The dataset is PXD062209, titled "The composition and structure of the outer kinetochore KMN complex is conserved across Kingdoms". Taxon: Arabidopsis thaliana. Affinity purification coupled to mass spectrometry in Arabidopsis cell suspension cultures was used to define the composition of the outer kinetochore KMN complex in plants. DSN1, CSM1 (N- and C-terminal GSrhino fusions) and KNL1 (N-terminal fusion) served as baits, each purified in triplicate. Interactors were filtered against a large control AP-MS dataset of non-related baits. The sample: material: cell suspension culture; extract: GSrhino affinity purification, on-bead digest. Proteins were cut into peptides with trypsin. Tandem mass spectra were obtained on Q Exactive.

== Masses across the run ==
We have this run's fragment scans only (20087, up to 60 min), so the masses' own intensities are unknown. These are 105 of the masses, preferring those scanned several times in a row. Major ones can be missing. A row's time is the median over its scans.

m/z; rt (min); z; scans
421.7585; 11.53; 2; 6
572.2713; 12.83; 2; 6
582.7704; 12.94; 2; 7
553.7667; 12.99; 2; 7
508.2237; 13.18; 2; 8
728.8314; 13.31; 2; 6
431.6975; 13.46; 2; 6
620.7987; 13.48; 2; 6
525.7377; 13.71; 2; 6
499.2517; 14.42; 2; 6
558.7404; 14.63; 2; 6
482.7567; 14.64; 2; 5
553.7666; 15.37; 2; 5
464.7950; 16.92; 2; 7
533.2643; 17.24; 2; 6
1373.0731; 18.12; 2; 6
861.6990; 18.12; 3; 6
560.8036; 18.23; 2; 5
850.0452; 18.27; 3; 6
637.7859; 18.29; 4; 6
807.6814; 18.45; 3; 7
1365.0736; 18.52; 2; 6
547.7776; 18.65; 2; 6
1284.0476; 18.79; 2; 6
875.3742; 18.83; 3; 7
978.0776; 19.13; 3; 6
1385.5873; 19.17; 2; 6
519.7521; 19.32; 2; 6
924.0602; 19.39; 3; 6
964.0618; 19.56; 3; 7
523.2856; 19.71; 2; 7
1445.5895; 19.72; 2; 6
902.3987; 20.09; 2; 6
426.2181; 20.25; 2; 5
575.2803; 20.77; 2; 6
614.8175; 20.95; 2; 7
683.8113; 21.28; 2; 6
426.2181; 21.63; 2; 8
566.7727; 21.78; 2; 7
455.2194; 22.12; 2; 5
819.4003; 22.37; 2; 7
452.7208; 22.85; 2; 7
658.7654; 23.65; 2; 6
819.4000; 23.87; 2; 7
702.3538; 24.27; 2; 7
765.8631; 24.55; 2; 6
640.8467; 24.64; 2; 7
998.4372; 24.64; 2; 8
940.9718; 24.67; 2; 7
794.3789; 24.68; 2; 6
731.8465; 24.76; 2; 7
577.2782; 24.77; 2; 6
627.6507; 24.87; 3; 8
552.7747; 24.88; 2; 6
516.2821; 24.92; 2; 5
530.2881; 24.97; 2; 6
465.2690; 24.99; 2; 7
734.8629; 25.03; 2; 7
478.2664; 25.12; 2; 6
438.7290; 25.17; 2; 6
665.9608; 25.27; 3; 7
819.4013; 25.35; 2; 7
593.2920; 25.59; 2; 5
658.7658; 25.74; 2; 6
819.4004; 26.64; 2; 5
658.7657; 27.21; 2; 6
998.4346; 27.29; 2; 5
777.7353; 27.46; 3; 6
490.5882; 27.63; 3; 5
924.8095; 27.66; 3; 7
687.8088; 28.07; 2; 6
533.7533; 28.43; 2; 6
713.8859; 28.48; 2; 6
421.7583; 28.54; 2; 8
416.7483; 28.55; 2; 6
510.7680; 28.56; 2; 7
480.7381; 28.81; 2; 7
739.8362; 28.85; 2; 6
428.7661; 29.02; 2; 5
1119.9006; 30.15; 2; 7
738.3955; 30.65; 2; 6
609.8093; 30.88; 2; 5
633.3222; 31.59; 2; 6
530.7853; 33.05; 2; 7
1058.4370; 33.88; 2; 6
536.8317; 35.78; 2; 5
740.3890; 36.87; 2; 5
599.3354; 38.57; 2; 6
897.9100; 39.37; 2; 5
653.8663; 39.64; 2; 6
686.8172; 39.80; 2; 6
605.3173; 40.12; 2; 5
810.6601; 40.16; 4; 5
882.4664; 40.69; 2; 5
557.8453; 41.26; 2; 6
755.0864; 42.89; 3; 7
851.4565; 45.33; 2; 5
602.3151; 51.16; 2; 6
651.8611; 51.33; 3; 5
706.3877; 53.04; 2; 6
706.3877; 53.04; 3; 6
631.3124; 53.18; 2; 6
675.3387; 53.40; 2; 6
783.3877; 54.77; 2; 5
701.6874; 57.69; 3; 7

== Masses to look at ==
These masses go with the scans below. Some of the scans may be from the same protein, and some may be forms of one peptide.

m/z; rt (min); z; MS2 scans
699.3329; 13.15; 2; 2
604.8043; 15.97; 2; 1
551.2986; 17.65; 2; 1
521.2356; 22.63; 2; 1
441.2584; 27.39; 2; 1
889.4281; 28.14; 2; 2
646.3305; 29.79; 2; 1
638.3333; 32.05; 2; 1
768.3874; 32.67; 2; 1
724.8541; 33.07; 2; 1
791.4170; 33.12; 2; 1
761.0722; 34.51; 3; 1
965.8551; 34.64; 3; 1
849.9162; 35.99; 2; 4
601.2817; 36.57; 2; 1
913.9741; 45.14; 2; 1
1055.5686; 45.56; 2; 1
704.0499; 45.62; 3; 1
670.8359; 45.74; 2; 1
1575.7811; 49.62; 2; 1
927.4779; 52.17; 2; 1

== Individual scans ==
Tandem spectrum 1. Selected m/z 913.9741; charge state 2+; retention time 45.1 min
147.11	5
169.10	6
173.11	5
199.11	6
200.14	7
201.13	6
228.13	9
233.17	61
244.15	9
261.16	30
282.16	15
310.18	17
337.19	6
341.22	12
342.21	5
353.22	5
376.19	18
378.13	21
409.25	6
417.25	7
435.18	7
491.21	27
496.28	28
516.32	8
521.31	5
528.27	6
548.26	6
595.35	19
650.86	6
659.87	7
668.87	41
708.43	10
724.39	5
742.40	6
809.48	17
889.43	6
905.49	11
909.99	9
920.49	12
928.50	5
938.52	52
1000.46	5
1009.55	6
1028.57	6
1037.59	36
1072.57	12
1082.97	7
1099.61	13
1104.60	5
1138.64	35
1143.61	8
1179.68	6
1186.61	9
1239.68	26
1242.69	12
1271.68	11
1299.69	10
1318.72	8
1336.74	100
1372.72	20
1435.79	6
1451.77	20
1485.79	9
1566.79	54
Ions assigned: 147.11 [y1], 310.18 [y2], 409.25 [y3], 496.28 [y4], 595.35 [y5], 708.43 [y6], 809.48 [y7], 938.52 [y8], 1037.59 [y9], 1138.64 [y10], 1239.68 [y11], 1336.74 [y12], 668.87 [y12^2+], 1451.77 [y13], 1566.79 [y14], 261.16 [b2], 376.19 [b3], 491.21 [b4], 889.43 [b8], 1318.72 [y12-18], 659.87 [y12-18^2+], 1000.46 [b9-18], 233.17 [a2], 199.11 [internal PT], 378.13 [internal FDD], 528.27 [internal PTTVE]
Interpretation: LFDDPTTVETIVSVYK (confidence 0.99)

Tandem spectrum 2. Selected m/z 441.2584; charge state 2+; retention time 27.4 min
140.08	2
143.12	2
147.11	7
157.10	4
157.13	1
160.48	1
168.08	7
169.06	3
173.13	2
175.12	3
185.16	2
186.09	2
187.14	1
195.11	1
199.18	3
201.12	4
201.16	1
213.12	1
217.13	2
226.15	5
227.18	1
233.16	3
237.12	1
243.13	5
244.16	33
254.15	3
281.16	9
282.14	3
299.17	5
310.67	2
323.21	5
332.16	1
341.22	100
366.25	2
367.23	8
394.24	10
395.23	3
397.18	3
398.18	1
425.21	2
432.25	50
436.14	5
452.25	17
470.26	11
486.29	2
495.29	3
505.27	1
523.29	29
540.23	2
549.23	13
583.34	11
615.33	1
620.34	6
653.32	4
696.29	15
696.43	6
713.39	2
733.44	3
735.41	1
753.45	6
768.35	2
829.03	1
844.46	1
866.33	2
Ions assigned: 147.11 [y1], 244.16 [y2], 341.22 [y3], 470.26 [y4], 583.34 [y5], 696.43 [y6], 753.45 [y7], 186.09 [b2], 299.17 [b3], 226.15 [y2-18], 323.21 [y3-18], 452.25 [y4-18], 168.08 [b2-18], 169.06 [b2-17], 281.16 [b3-18], 282.14 [b3-17], 394.24 [b4-18], 395.23 [b4-17], 523.29 [b5-18], 620.34 [b6-18], 432.25 [prec-18^2+], 195.11 [internal PP], 243.13 [internal LE]
Interpretation: QGLLEPPK (confidence 0.99)

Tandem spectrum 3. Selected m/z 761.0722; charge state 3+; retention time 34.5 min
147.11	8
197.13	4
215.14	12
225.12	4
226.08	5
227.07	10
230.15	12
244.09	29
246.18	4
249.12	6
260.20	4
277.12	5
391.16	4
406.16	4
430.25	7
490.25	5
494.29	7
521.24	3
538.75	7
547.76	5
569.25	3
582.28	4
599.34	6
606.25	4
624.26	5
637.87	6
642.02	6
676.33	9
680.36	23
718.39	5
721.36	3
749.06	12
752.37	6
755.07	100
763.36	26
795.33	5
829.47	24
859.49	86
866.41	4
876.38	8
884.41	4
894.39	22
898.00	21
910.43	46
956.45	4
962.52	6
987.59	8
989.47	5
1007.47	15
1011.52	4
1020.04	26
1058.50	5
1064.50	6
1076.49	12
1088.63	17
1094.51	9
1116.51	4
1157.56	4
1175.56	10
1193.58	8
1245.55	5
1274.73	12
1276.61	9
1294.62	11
Ions assigned: 147.11 [y1], 260.20 [y2], 859.49 [y8], 430.25 [y8^2+], 987.59 [y9], 494.29 [y9^2+], 1088.63 [y10], 1274.73 [y12], 637.87 [y12^2+], 829.47 [y16^2+], 898.00 [y17^2+], 962.52 [y18^2+], 642.02 [y18^3+], 1020.04 [y19^2+], 680.36 [y19^3+], 624.26 [b5], 795.33 [b7], 894.39 [b8], 1007.47 [b9], 1094.51 [b10], 547.76 [b10^2+], 1193.58 [b11], 1294.62 [b12], 225.12 [b2-18], 606.25 [b5-18], 876.38 [b8-18], 989.47 [b9-18], 1076.49 [b10-18], 538.75 [b10-18^2+], 1175.56 [b11-18], 1276.61 [b12-18], 215.14 [a2], 755.07 [prec-18^3+], 230.15 [internal TK]
Interpretation: EIDEHGNVISVTKPSNLSTLK (confidence 0.99)

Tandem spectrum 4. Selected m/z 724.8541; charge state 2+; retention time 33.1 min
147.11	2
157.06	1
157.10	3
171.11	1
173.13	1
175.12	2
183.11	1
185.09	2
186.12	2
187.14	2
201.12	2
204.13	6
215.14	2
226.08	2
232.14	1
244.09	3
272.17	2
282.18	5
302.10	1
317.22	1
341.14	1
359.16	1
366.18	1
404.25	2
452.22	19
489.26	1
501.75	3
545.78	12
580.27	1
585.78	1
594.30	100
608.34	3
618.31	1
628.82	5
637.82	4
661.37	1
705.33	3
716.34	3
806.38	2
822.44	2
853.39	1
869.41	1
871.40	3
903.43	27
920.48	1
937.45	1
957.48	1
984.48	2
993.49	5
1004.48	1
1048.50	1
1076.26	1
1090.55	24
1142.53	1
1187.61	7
Ions assigned: 147.11 [y1], 204.13 [y2], 317.22 [y3], 404.25 [y4], 608.34 [y6], 822.44 [y8], 993.49 [y10], 1090.55 [y11], 545.78 [y11^2+], 1187.61 [y12], 594.30 [y12^2+], 637.82 [y13^2+], 359.16 [b4], 186.12 [y2-18], 585.78 [y12-17^2+], 628.82 [y13-18^2+], 157.06 [b2-18], 244.09 [b3-18], 341.14 [b4-18], 716.34 [prec-17^2+], 157.10 [internal SP-28], 171.11 [internal IG], 173.13 [internal SI-28], 183.11 [internal SI-18], 185.09 [internal SP], 201.12 [internal SI], 366.18 [internal PPGN], 580.27 [internal PPGNVD]
Interpretation: SSSPPGNVDGFSIGK (confidence 0.99)

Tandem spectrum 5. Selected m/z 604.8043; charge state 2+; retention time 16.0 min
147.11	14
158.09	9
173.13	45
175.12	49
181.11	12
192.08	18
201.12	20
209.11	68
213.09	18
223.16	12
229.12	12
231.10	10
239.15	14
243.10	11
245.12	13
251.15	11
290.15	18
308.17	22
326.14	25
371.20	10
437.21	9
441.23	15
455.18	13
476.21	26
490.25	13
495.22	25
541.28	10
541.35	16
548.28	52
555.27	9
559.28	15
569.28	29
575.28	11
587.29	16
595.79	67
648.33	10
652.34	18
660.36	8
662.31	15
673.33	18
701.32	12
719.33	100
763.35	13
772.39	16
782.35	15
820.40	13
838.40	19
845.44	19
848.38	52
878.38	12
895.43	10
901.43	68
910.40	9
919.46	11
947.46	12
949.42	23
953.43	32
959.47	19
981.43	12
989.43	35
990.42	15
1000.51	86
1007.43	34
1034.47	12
Ions assigned: 175.12 [y1], 652.34 [y6], 838.40 [y8], 953.43 [y9], 555.27 [y10^2+], 371.20 [b3], 701.32 [b7], 848.38 [b8], 947.46 [b9], 158.09 [y1-17], 245.12 [y2-17], 820.40 [y8-18], 239.15 [b2-17], 919.46 [a9], 595.79 [prec-18^2+]
Interpretation: VRDGEGSFVSR (confidence 0.99)
Likely co-fragmented peptide: AHVEVNPESAR (2+, m/z 604.80): 209.11 [b2], 308.17 [b3], 437.21 [b4], 559.28 [y5], 673.33 [y6], 772.39 [y7], 901.43 [y8], 1000.51 [y9]

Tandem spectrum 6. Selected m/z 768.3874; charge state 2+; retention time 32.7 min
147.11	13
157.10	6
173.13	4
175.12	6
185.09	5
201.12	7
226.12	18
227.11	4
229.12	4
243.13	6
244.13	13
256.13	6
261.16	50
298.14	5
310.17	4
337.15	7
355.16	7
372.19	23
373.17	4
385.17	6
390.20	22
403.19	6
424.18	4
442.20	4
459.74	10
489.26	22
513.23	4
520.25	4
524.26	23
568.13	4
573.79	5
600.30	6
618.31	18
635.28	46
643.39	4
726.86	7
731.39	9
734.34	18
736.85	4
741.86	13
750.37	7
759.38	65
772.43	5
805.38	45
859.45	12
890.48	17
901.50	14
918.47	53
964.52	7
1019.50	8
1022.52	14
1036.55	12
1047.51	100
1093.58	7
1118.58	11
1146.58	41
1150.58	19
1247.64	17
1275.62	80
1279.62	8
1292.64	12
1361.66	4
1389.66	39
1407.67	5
Ions assigned: 147.11 [y1], 261.16 [y2], 390.20 [y3], 489.26 [y4], 618.31 [y5], 731.39 [y6], 901.50 [y8], 1292.64 [y11], 520.25 [b4], 635.28 [b5], 734.34 [b6], 805.38 [b7], 403.19 [b7^2+], 918.47 [b8], 459.74 [b8^2+], 1047.51 [b9], 524.26 [b9^2+], 1146.58 [b10], 573.79 [b10^2+], 1275.62 [b11], 1389.66 [b12], 244.13 [y2-17], 372.19 [y3-18], 373.17 [y3-17], 600.30 [y5-18], 227.11 [b2-17], 890.48 [a8], 1118.58 [a10], 759.38 [prec-18^2+], 201.12 [internal EV-28], 229.12 [internal EV], 243.13 [internal IE]
Interpretation: SRFEDVAIEVENK (confidence 0.99)

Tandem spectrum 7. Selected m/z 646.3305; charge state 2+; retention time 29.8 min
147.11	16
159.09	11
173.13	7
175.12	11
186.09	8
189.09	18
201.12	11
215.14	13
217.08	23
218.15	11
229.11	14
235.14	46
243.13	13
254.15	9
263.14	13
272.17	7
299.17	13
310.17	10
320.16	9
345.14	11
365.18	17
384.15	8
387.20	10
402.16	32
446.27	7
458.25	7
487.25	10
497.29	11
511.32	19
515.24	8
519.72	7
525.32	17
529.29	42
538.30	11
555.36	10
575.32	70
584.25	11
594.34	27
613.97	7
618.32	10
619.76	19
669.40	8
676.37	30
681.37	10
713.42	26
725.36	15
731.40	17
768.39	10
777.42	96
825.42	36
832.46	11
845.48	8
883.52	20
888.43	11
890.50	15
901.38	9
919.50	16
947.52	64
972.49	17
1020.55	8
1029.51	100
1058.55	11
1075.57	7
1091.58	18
Ions assigned: 147.11 [y1], 218.15 [y2], 365.18 [y3], 575.32 [y5], 676.37 [y6], 777.42 [y7], 890.50 [y8], 947.52 [y9], 1075.57 [y10], 538.30 [y10^2+], 217.08 [b2], 345.14 [b3], 402.16 [b4], 515.24 [b5], 201.12 [y2-17], 511.32 [y5-64], 713.42 [y7-64], 883.52 [y9-64], 1058.55 [y10-17], 529.29 [y10-18^2+], 384.15 [b4-18], 189.09 [a2], 487.25 [a5], 186.09 [internal QG], 215.14 [internal IT], 299.17 [internal QGI]
Interpretation: SEQGITTPLM(+15.99)AK (confidence 0.99)

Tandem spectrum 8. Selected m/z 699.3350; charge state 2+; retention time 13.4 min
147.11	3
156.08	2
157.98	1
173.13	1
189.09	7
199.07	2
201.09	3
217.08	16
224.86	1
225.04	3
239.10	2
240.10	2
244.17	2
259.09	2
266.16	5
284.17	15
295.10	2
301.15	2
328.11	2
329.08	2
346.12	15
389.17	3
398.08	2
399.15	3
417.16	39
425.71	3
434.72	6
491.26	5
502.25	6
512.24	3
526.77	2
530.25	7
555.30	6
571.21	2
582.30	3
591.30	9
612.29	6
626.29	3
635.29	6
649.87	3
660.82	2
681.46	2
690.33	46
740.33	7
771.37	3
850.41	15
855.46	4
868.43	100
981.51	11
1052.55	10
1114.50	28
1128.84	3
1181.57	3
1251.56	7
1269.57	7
Ions assigned: 147.11 [y1], 284.17 [y2], 555.30 [y4], 771.37 [y6], 868.43 [y7], 434.72 [y7^2+], 981.51 [y8], 491.26 [y8^2+], 1052.55 [y9], 526.77 [y9^2+], 591.30 [y10^2+], 217.08 [b2], 346.12 [b3], 417.16 [b4], 530.25 [b5], 1114.50 [b10], 1251.56 [b11], 266.16 [y2-18], 850.41 [y7-18], 425.71 [y7-18^2+], 582.30 [y10-18^2+], 199.07 [b2-18], 328.11 [b3-18], 399.15 [b4-18], 512.24 [b5-18], 189.09 [a2], 389.17 [a4], 502.25 [a5], 690.33 [prec-18^2+], 201.09 [internal EA]
Interpretation: SEEALPTDRDHK (confidence 0.99)

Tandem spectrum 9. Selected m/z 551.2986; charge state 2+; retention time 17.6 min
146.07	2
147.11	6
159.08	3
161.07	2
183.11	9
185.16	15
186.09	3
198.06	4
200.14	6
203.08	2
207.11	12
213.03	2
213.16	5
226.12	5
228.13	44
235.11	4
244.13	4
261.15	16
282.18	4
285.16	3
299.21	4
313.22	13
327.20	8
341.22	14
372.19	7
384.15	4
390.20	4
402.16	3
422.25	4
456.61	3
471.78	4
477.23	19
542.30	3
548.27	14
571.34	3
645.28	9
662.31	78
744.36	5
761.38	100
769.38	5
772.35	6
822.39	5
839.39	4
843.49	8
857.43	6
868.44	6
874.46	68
Ions assigned: 147.11 [y1], 261.15 [y2], 390.20 [y3], 477.23 [y4], 548.27 [y5], 662.31 [y6], 761.38 [y7], 874.46 [y8], 228.13 [b3], 341.22 [b4], 244.13 [y2-17], 372.19 [y3-18], 645.28 [y6-17], 744.36 [y7-17], 857.43 [y8-17], 200.14 [a3], 313.22 [a4], 159.08 [internal AS], 185.16 [internal VI-28], 186.09 [internal NA], 213.16 [internal VI], 285.16 [internal VNA], 327.20 [internal IVN], 402.16 [internal NASE]
Interpretation: AGVIVNASENK (confidence 0.99)

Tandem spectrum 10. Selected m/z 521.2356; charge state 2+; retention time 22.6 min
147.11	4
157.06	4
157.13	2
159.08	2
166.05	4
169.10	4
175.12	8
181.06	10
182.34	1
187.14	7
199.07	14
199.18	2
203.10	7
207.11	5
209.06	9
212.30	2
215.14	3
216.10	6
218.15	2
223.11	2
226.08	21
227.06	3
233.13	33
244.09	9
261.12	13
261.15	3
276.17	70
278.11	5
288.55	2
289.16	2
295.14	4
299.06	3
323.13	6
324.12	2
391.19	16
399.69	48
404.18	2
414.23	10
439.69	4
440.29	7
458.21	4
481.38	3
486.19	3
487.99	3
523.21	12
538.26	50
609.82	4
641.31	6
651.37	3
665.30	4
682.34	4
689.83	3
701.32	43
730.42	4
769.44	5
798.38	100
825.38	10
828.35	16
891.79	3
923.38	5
Ions assigned: 175.12 [y1], 276.17 [y2], 391.19 [y3], 538.26 [y4], 701.32 [y5], 798.38 [y6], 399.69 [y6^2+], 244.09 [b2], 261.12 [y4-17^2+], 226.08 [b2-18], 227.06 [b2-17], 323.13 [b3-18], 324.12 [b3-17], 486.19 [b4-18], 216.10 [a2], 523.21 [internal PYFD]
Interpretation: ENPYFDTR (confidence 0.99)

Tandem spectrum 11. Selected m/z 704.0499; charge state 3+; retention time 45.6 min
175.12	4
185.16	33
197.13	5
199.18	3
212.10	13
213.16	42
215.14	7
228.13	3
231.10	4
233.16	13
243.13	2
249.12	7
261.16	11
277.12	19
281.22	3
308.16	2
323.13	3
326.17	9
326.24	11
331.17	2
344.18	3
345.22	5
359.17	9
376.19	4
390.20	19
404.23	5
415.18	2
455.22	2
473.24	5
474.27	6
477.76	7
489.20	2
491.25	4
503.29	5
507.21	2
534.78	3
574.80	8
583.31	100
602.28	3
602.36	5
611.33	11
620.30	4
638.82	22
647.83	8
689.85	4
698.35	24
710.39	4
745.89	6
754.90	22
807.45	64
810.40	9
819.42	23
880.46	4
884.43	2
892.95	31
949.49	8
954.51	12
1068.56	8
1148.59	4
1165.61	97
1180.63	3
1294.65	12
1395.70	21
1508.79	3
Ions assigned: 175.12 [y1], 345.22 [y3], 474.27 [y4], 611.33 [y5], 807.45 [y7], 404.23 [y7^2+], 954.51 [y8], 477.76 [y8^2+], 1068.56 [y9], 534.78 [y9^2+], 1165.61 [y10], 583.31 [y10^2+], 1294.65 [y11], 647.83 [y11^2+], 1395.70 [y12], 698.35 [y12^2+], 1508.79 [y13], 754.90 [y13^2+], 819.42 [y14^2+], 892.95 [y15^2+], 949.49 [y16^2+], 213.16 [b2], 326.24 [b3], 1148.59 [y10-17], 574.80 [y10-17^2+], 638.82 [y11-18^2+], 689.85 [y12-17^2+], 745.89 [y13-18^2+], 810.40 [y14-18^2+], 884.43 [y15-17^2+], 185.16 [a2], 197.13 [internal PV], 212.10 [internal PN], 215.14 [internal IT], 231.10 [internal TE], 233.16 [internal IF-28], 243.13 [internal EI], 249.12 [internal FE-28], 261.16 [internal IF], 277.12 [internal FE], 326.17 [internal EIT-18], 344.18 [internal EIT], 359.17 [internal PNF], 390.20 [internal IFE], 491.25 [internal FEIT], 503.29 [internal LIFE]
Interpretation: VLIFEITEPNFPVHEAVR (confidence 0.99)

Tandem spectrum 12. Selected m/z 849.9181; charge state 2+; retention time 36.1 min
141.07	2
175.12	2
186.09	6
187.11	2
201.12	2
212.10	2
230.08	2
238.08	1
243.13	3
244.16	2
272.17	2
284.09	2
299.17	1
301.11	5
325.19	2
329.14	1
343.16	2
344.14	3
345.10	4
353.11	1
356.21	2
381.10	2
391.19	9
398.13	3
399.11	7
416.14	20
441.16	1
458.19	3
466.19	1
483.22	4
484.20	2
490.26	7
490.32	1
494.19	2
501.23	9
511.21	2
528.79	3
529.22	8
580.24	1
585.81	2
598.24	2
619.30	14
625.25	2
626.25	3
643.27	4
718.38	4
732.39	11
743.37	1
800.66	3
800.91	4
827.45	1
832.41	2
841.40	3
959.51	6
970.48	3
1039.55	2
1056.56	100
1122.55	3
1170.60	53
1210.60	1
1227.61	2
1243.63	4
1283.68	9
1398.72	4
Ions assigned: 175.12 [y1], 391.19 [y3], 490.26 [y4], 619.30 [y5], 732.39 [y6], 959.51 [y8], 1056.56 [y9], 528.79 [y9^2+], 1170.60 [y10], 585.81 [y10^2+], 1283.68 [y11], 1398.72 [y12], 186.09 [b2], 301.11 [b3], 416.14 [b4], 529.22 [b5], 643.27 [b6], 827.45 [y7-18], 284.09 [b3-17], 398.13 [b4-18], 399.11 [b4-17], 511.21 [b5-18], 625.25 [b6-18], 626.25 [b6-17], 501.23 [a5], 841.40 [prec-17^2+], 187.11 [internal VS], 212.10 [internal NP], 230.08 [internal ND], 243.13 [internal IE], 325.19 [internal INP], 343.16 [internal DIN], 344.14 [internal DDI], 345.10 [internal NDD], 356.21 [internal LIE], 458.19 [internal NDDI]
Interpretation: ANDDINPNLIEVSER (confidence 0.99)

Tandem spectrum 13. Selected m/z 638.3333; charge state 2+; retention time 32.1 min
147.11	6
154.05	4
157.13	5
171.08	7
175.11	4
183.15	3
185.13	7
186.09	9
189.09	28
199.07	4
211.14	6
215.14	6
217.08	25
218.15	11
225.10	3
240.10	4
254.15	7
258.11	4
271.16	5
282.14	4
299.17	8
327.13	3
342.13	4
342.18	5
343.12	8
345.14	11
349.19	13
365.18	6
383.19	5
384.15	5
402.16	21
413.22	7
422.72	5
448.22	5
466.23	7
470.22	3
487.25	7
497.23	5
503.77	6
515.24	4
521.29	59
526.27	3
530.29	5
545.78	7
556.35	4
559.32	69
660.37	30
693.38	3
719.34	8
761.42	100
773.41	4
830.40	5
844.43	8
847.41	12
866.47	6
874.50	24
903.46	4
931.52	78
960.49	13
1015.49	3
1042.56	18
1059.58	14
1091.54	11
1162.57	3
Compared with scan 7, this peptide measures about 15.99 Da lighter. The peaks in common include that scan's b2, b3, b4, b5, y1 and y2. Moved by the same mass: scan 7's y3 to 349.19, y5 to 559.32, y6 to 660.37, y7 to 761.42, y8 to 874.50.
Ions assigned: 147.11 [y1], 218.15 [y2], 349.19 [y3], 559.32 [y5], 660.37 [y6], 761.42 [y7], 874.50 [y8], 931.52 [y9], 1059.58 [y10], 530.29 [y10^2+], 217.08 [b2], 345.14 [b3], 402.16 [b4], 515.24 [b5], 1042.56 [y10-17], 521.29 [y10-18^2+], 199.07 [b2-18], 327.13 [b3-18], 384.15 [b4-18], 497.23 [b5-18], 189.09 [a2], 487.25 [a5], 183.15 [internal PL-28], 186.09 [internal QG], 211.14 [internal PL], 215.14 [internal IT], 240.10 [internal EQ-18], 258.11 [internal EQ], 299.17 [internal QGI], 342.18 [internal PLM], 413.22 [internal PLMA]
Interpretation: SEQGITTPLMAK (confidence 0.99)

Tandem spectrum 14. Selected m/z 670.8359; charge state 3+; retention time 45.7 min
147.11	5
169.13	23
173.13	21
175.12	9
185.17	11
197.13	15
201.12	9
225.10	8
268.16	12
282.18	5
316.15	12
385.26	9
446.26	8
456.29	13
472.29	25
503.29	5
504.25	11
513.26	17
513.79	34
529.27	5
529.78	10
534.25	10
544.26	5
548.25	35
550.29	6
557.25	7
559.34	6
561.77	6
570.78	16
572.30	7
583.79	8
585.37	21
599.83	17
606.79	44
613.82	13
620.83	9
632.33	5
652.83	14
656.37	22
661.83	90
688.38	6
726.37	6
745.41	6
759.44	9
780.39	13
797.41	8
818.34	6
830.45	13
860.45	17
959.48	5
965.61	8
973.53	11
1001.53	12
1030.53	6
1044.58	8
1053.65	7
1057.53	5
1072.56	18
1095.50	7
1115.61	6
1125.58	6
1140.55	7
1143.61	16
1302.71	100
Ions assigned: no ion series assigned
Interpretation: not identified

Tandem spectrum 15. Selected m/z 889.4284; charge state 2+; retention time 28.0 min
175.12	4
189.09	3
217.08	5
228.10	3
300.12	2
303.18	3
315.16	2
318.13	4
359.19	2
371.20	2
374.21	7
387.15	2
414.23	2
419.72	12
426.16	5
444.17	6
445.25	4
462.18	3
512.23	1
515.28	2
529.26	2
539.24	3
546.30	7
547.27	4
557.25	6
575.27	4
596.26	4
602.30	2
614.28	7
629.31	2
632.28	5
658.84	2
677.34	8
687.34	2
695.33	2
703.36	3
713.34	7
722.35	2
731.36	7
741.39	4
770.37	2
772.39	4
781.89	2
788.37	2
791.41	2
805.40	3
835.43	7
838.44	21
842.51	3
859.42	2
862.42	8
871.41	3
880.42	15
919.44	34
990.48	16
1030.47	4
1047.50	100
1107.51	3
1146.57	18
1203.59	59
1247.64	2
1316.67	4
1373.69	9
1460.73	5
Ions assigned: 175.12 [y1], 303.18 [y2], 374.21 [y3], 445.25 [y4], 546.30 [y5], 677.34 [y6], 805.40 [y7], 862.42 [y8], 919.44 [y9], 990.48 [y10], 1047.50 [y11], 1146.57 [y12], 1203.59 [y13], 602.30 [y13^2+], 1316.67 [y14], 658.84 [y14^2+], 1373.69 [y15], 687.34 [y15^2+], 1460.73 [y16], 217.08 [b2], 318.13 [b3], 462.18 [b5], 575.27 [b6], 632.28 [b7], 731.36 [b8], 788.37 [b9], 859.42 [b10], 1030.47 [y11-17], 722.35 [y16-17^2+], 772.39 [y17-18^2+], 300.12 [b3-18], 387.15 [b4-18], 444.17 [b5-18], 557.25 [b6-18], 614.28 [b7-18], 713.34 [b8-18], 770.37 [b9-18], 189.09 [a2], 547.27 [a6], 703.36 [a8], 880.42 [prec-18^2+], 315.16 [internal SGLG], 359.19 [internal TSGL]
Interpretation: SETSGLGVGAGGQMTAAQR (confidence 0.99)

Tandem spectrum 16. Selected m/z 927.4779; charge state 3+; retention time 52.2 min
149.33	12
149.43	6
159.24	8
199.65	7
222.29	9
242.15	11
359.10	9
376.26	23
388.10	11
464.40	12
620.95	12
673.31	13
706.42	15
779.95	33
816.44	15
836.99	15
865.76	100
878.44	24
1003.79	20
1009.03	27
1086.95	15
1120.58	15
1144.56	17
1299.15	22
Ions assigned: no ion series assigned
Interpretation: unassigned

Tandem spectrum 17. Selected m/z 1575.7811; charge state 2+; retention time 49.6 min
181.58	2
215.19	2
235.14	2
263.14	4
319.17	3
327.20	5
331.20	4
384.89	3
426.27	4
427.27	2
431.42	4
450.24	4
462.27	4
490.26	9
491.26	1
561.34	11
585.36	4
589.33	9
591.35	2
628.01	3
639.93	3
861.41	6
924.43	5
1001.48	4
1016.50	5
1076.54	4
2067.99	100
Ions assigned: no ion series assigned
Interpretation: unidentified

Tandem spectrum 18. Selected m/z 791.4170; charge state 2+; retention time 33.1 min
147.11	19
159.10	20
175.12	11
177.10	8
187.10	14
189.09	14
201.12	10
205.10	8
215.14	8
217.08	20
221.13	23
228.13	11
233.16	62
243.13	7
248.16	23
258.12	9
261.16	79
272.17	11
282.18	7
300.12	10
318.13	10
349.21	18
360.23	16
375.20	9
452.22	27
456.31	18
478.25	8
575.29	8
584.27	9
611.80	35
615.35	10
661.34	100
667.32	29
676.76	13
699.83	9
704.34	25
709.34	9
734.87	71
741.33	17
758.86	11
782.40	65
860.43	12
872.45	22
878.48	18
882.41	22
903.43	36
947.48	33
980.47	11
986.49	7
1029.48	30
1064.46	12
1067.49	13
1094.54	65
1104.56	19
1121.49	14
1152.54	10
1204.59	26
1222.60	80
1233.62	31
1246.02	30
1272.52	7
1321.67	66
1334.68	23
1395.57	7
Ions assigned: 147.11 [y1], 248.16 [y2], 349.21 [y3], 478.25 [y4], 704.34 [y6], 947.48 [y8], 1094.54 [y9], 1222.60 [y10], 611.80 [y10^2+], 1321.67 [y11], 661.34 [y11^2+], 734.87 [y12^2+], 261.16 [b2], 360.23 [b3], 878.48 [b7], 1233.62 [b10], 1334.68 [b11], 1204.59 [y10-18], 233.16 [a2], 782.40 [prec-18^2+], 228.13 [internal VQ], 375.20 [internal FVQ]
Interpretation: IFVQFSRPEETTK (confidence 0.99)

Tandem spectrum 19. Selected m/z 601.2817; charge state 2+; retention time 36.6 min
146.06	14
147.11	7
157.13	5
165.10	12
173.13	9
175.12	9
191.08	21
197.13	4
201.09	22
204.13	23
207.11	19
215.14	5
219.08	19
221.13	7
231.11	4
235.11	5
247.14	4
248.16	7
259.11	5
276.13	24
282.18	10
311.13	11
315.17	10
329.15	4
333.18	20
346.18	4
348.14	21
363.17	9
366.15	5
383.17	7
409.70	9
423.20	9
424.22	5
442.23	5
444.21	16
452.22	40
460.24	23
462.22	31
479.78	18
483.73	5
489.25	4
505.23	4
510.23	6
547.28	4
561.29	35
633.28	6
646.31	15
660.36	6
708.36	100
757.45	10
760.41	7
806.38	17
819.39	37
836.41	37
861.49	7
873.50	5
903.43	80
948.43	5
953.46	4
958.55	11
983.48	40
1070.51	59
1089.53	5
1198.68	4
Ions assigned: 147.11 [y1], 204.13 [y2], 333.18 [y3], 462.22 [y4], 561.29 [y5], 708.36 [y6], 836.41 [y7], 983.48 [y8], 1070.51 [y9], 219.08 [b2], 366.15 [b3], 315.17 [y3-18], 444.21 [y4-18], 819.39 [y7-17], 409.70 [y7-18^2+], 483.73 [y8-17^2+], 348.14 [b3-18], 191.08 [a2], 207.11 [internal SF-28], 235.11 [internal SF], 247.14 [internal FV], 276.13 [internal FQ], 363.17 [internal SFQ], 423.20 [internal FQF], 505.23 [internal FVEE], 510.23 [internal SFQF]
Interpretation: MSFQFVEEGK (confidence 0.99)

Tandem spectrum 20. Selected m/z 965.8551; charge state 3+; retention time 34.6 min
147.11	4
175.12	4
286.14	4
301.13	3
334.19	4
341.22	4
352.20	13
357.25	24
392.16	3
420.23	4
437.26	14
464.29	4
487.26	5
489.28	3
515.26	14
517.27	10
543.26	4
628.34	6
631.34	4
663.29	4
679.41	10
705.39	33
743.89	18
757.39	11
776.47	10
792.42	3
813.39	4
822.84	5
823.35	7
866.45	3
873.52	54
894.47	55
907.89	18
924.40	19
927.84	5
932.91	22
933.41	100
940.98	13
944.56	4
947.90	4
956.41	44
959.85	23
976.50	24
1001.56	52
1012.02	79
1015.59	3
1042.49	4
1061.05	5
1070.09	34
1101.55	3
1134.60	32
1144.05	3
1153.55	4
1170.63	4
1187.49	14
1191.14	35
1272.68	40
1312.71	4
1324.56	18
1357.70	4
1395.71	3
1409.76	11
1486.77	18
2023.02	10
Ions assigned: 147.11 [y1], 357.25 [y3], 679.41 [y6], 873.52 [y8], 437.26 [y8^2+], 944.56 [y9], 1015.59 [y10], 1312.71 [y13], 1409.76 [y14], 705.39 [y14^2+], 1001.56 [y19^2+], 1070.09 [y20^2+], 1134.60 [y21^2+], 1191.14 [y22^2+], 1272.68 [y23^2+], 894.47 [y24^3+], 352.20 [b3], 515.26 [b4], 628.34 [b5], 757.39 [b6], 1486.77 [b12], 743.89 [b12^2+], 792.42 [b13^2+], 940.98 [b16^2+], 976.50 [b17^2+], 2023.02 [b18], 1012.02 [b18^2+], 334.19 [b3-18], 487.26 [a4], 959.85 [prec-18^3+], 301.13 [internal HY], 517.27 [internal PPPPQ]
Interpretation: LTHYIEHPRPIEPPAEAAPPPPQPLK (confidence 0.99)

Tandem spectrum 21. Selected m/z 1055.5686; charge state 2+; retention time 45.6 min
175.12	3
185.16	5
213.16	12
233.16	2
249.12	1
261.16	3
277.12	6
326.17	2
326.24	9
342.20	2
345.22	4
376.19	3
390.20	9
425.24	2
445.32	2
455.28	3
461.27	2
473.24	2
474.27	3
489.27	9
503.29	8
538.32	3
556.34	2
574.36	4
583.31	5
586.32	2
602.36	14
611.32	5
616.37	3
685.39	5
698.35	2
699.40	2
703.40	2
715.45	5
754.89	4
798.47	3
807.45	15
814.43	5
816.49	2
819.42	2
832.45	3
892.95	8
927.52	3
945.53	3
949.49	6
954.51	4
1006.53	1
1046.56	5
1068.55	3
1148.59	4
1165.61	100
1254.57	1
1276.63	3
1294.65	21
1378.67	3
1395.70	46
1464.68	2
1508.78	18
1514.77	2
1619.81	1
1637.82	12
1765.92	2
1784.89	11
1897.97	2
The same neutral mass as scan 11, in a different charge state and at about the same time. The peaks in common include scan 11's y11, y12, y12^2+, y13, y13^2+, y14^2+, y15^2+ and y16^2+.
Ions assigned: 175.12 [y1], 345.22 [y3], 474.27 [y4], 611.32 [y5], 807.45 [y7], 954.51 [y8], 1068.55 [y9], 1165.61 [y10], 583.31 [y10^2+], 1294.65 [y11], 1395.70 [y12], 698.35 [y12^2+], 1508.78 [y13], 754.89 [y13^2+], 1637.82 [y14], 819.42 [y14^2+], 1784.89 [y15], 892.95 [y15^2+], 1897.97 [y16], 949.49 [y16^2+], 213.16 [b2], 326.24 [b3], 602.36 [b5], 816.49 [b7], 945.53 [b8], 1765.92 [b15], 1148.59 [y10-17], 1276.63 [y11-18], 1378.67 [y12-17], 1619.81 [y14-18], 798.47 [b7-18], 927.52 [b8-18], 185.16 [a2], 574.36 [a5], 1046.56 [prec-18^2+], 233.16 [internal IF-28], 249.12 [internal FE-28], 261.16 [internal IF], 277.12 [internal FE], 390.20 [internal IFE], 503.29 [internal LIFE]
Interpretation: VLIFEITEPNFPVHEAVR (confidence 0.99)

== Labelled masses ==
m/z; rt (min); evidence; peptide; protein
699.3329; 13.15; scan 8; SEEALPTDRDHK; DNA-directed RNA polymerase subunit (Q8H1F8)
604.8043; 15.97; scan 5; VRDGEGSFVSR; DNA-directed RNA polymerase subunit (Q8H1F8)
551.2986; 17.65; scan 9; AGVIVNASENK; DRT111
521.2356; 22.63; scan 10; ENPYFDTR; RDM16
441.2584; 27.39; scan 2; QGLLEPPK; RDM16
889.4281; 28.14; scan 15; SETSGLGVGAGGQMTAAQR; DRT111
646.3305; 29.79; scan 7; SEQGITTPLM(+15.99)AK; DRT111
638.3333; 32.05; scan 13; SEQGITTPLMAK; DRT111
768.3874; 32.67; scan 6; SRFEDVAIEVENK; RDM16
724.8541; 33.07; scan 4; SSSPPGNVDGFSIGK; DRT111
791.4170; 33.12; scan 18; IFVQFSRPEETTK; DRT111
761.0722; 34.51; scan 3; EIDEHGNVISVTKPSNLSTLK; RDM16
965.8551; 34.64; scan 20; LTHYIEHPRPIEPPAEAAPPPPQPLK; RDM16
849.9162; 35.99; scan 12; ANDDINPNLIEVSER; RDM16
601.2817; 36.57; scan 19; MSFQFVEEGK; RDM16
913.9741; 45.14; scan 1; LFDDPTTVETIVSVYK; RDM16
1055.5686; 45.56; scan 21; VLIFEITEPNFPVHEAVR; DRT111
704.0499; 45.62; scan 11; VLIFEITEPNFPVHEAVR; DRT111
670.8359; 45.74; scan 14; unknown; -
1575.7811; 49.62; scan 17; unknown; -
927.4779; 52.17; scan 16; unknown; -

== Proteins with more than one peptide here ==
- Scans 1, 2, 3, 6, 10, 12, 19 and 20: 8 peptides of Protein RDM16 (RDM16, Q9C7E7). These scans cover residues 128-140, 359-379, 403-410, 424-433, 465-479, 524-549, 576-583 and 643-658 of its 786 residues.
- Scans 4, 7, 9, 11, 13, 15, 18 and 21: 6 peptides of DNA-damage-repair/toleration protein 111 (DRT111, P42698). These scans cover residues 187-220, 236-247, 253-263 and 317-347 of its 387 residues.
- Scans 5 and 8: 2 peptides of DNA-directed RNA polymerase subunit (At1g75670, Q8H1F8). These scans cover residues 124-134 and 180-191 of its 196 residues.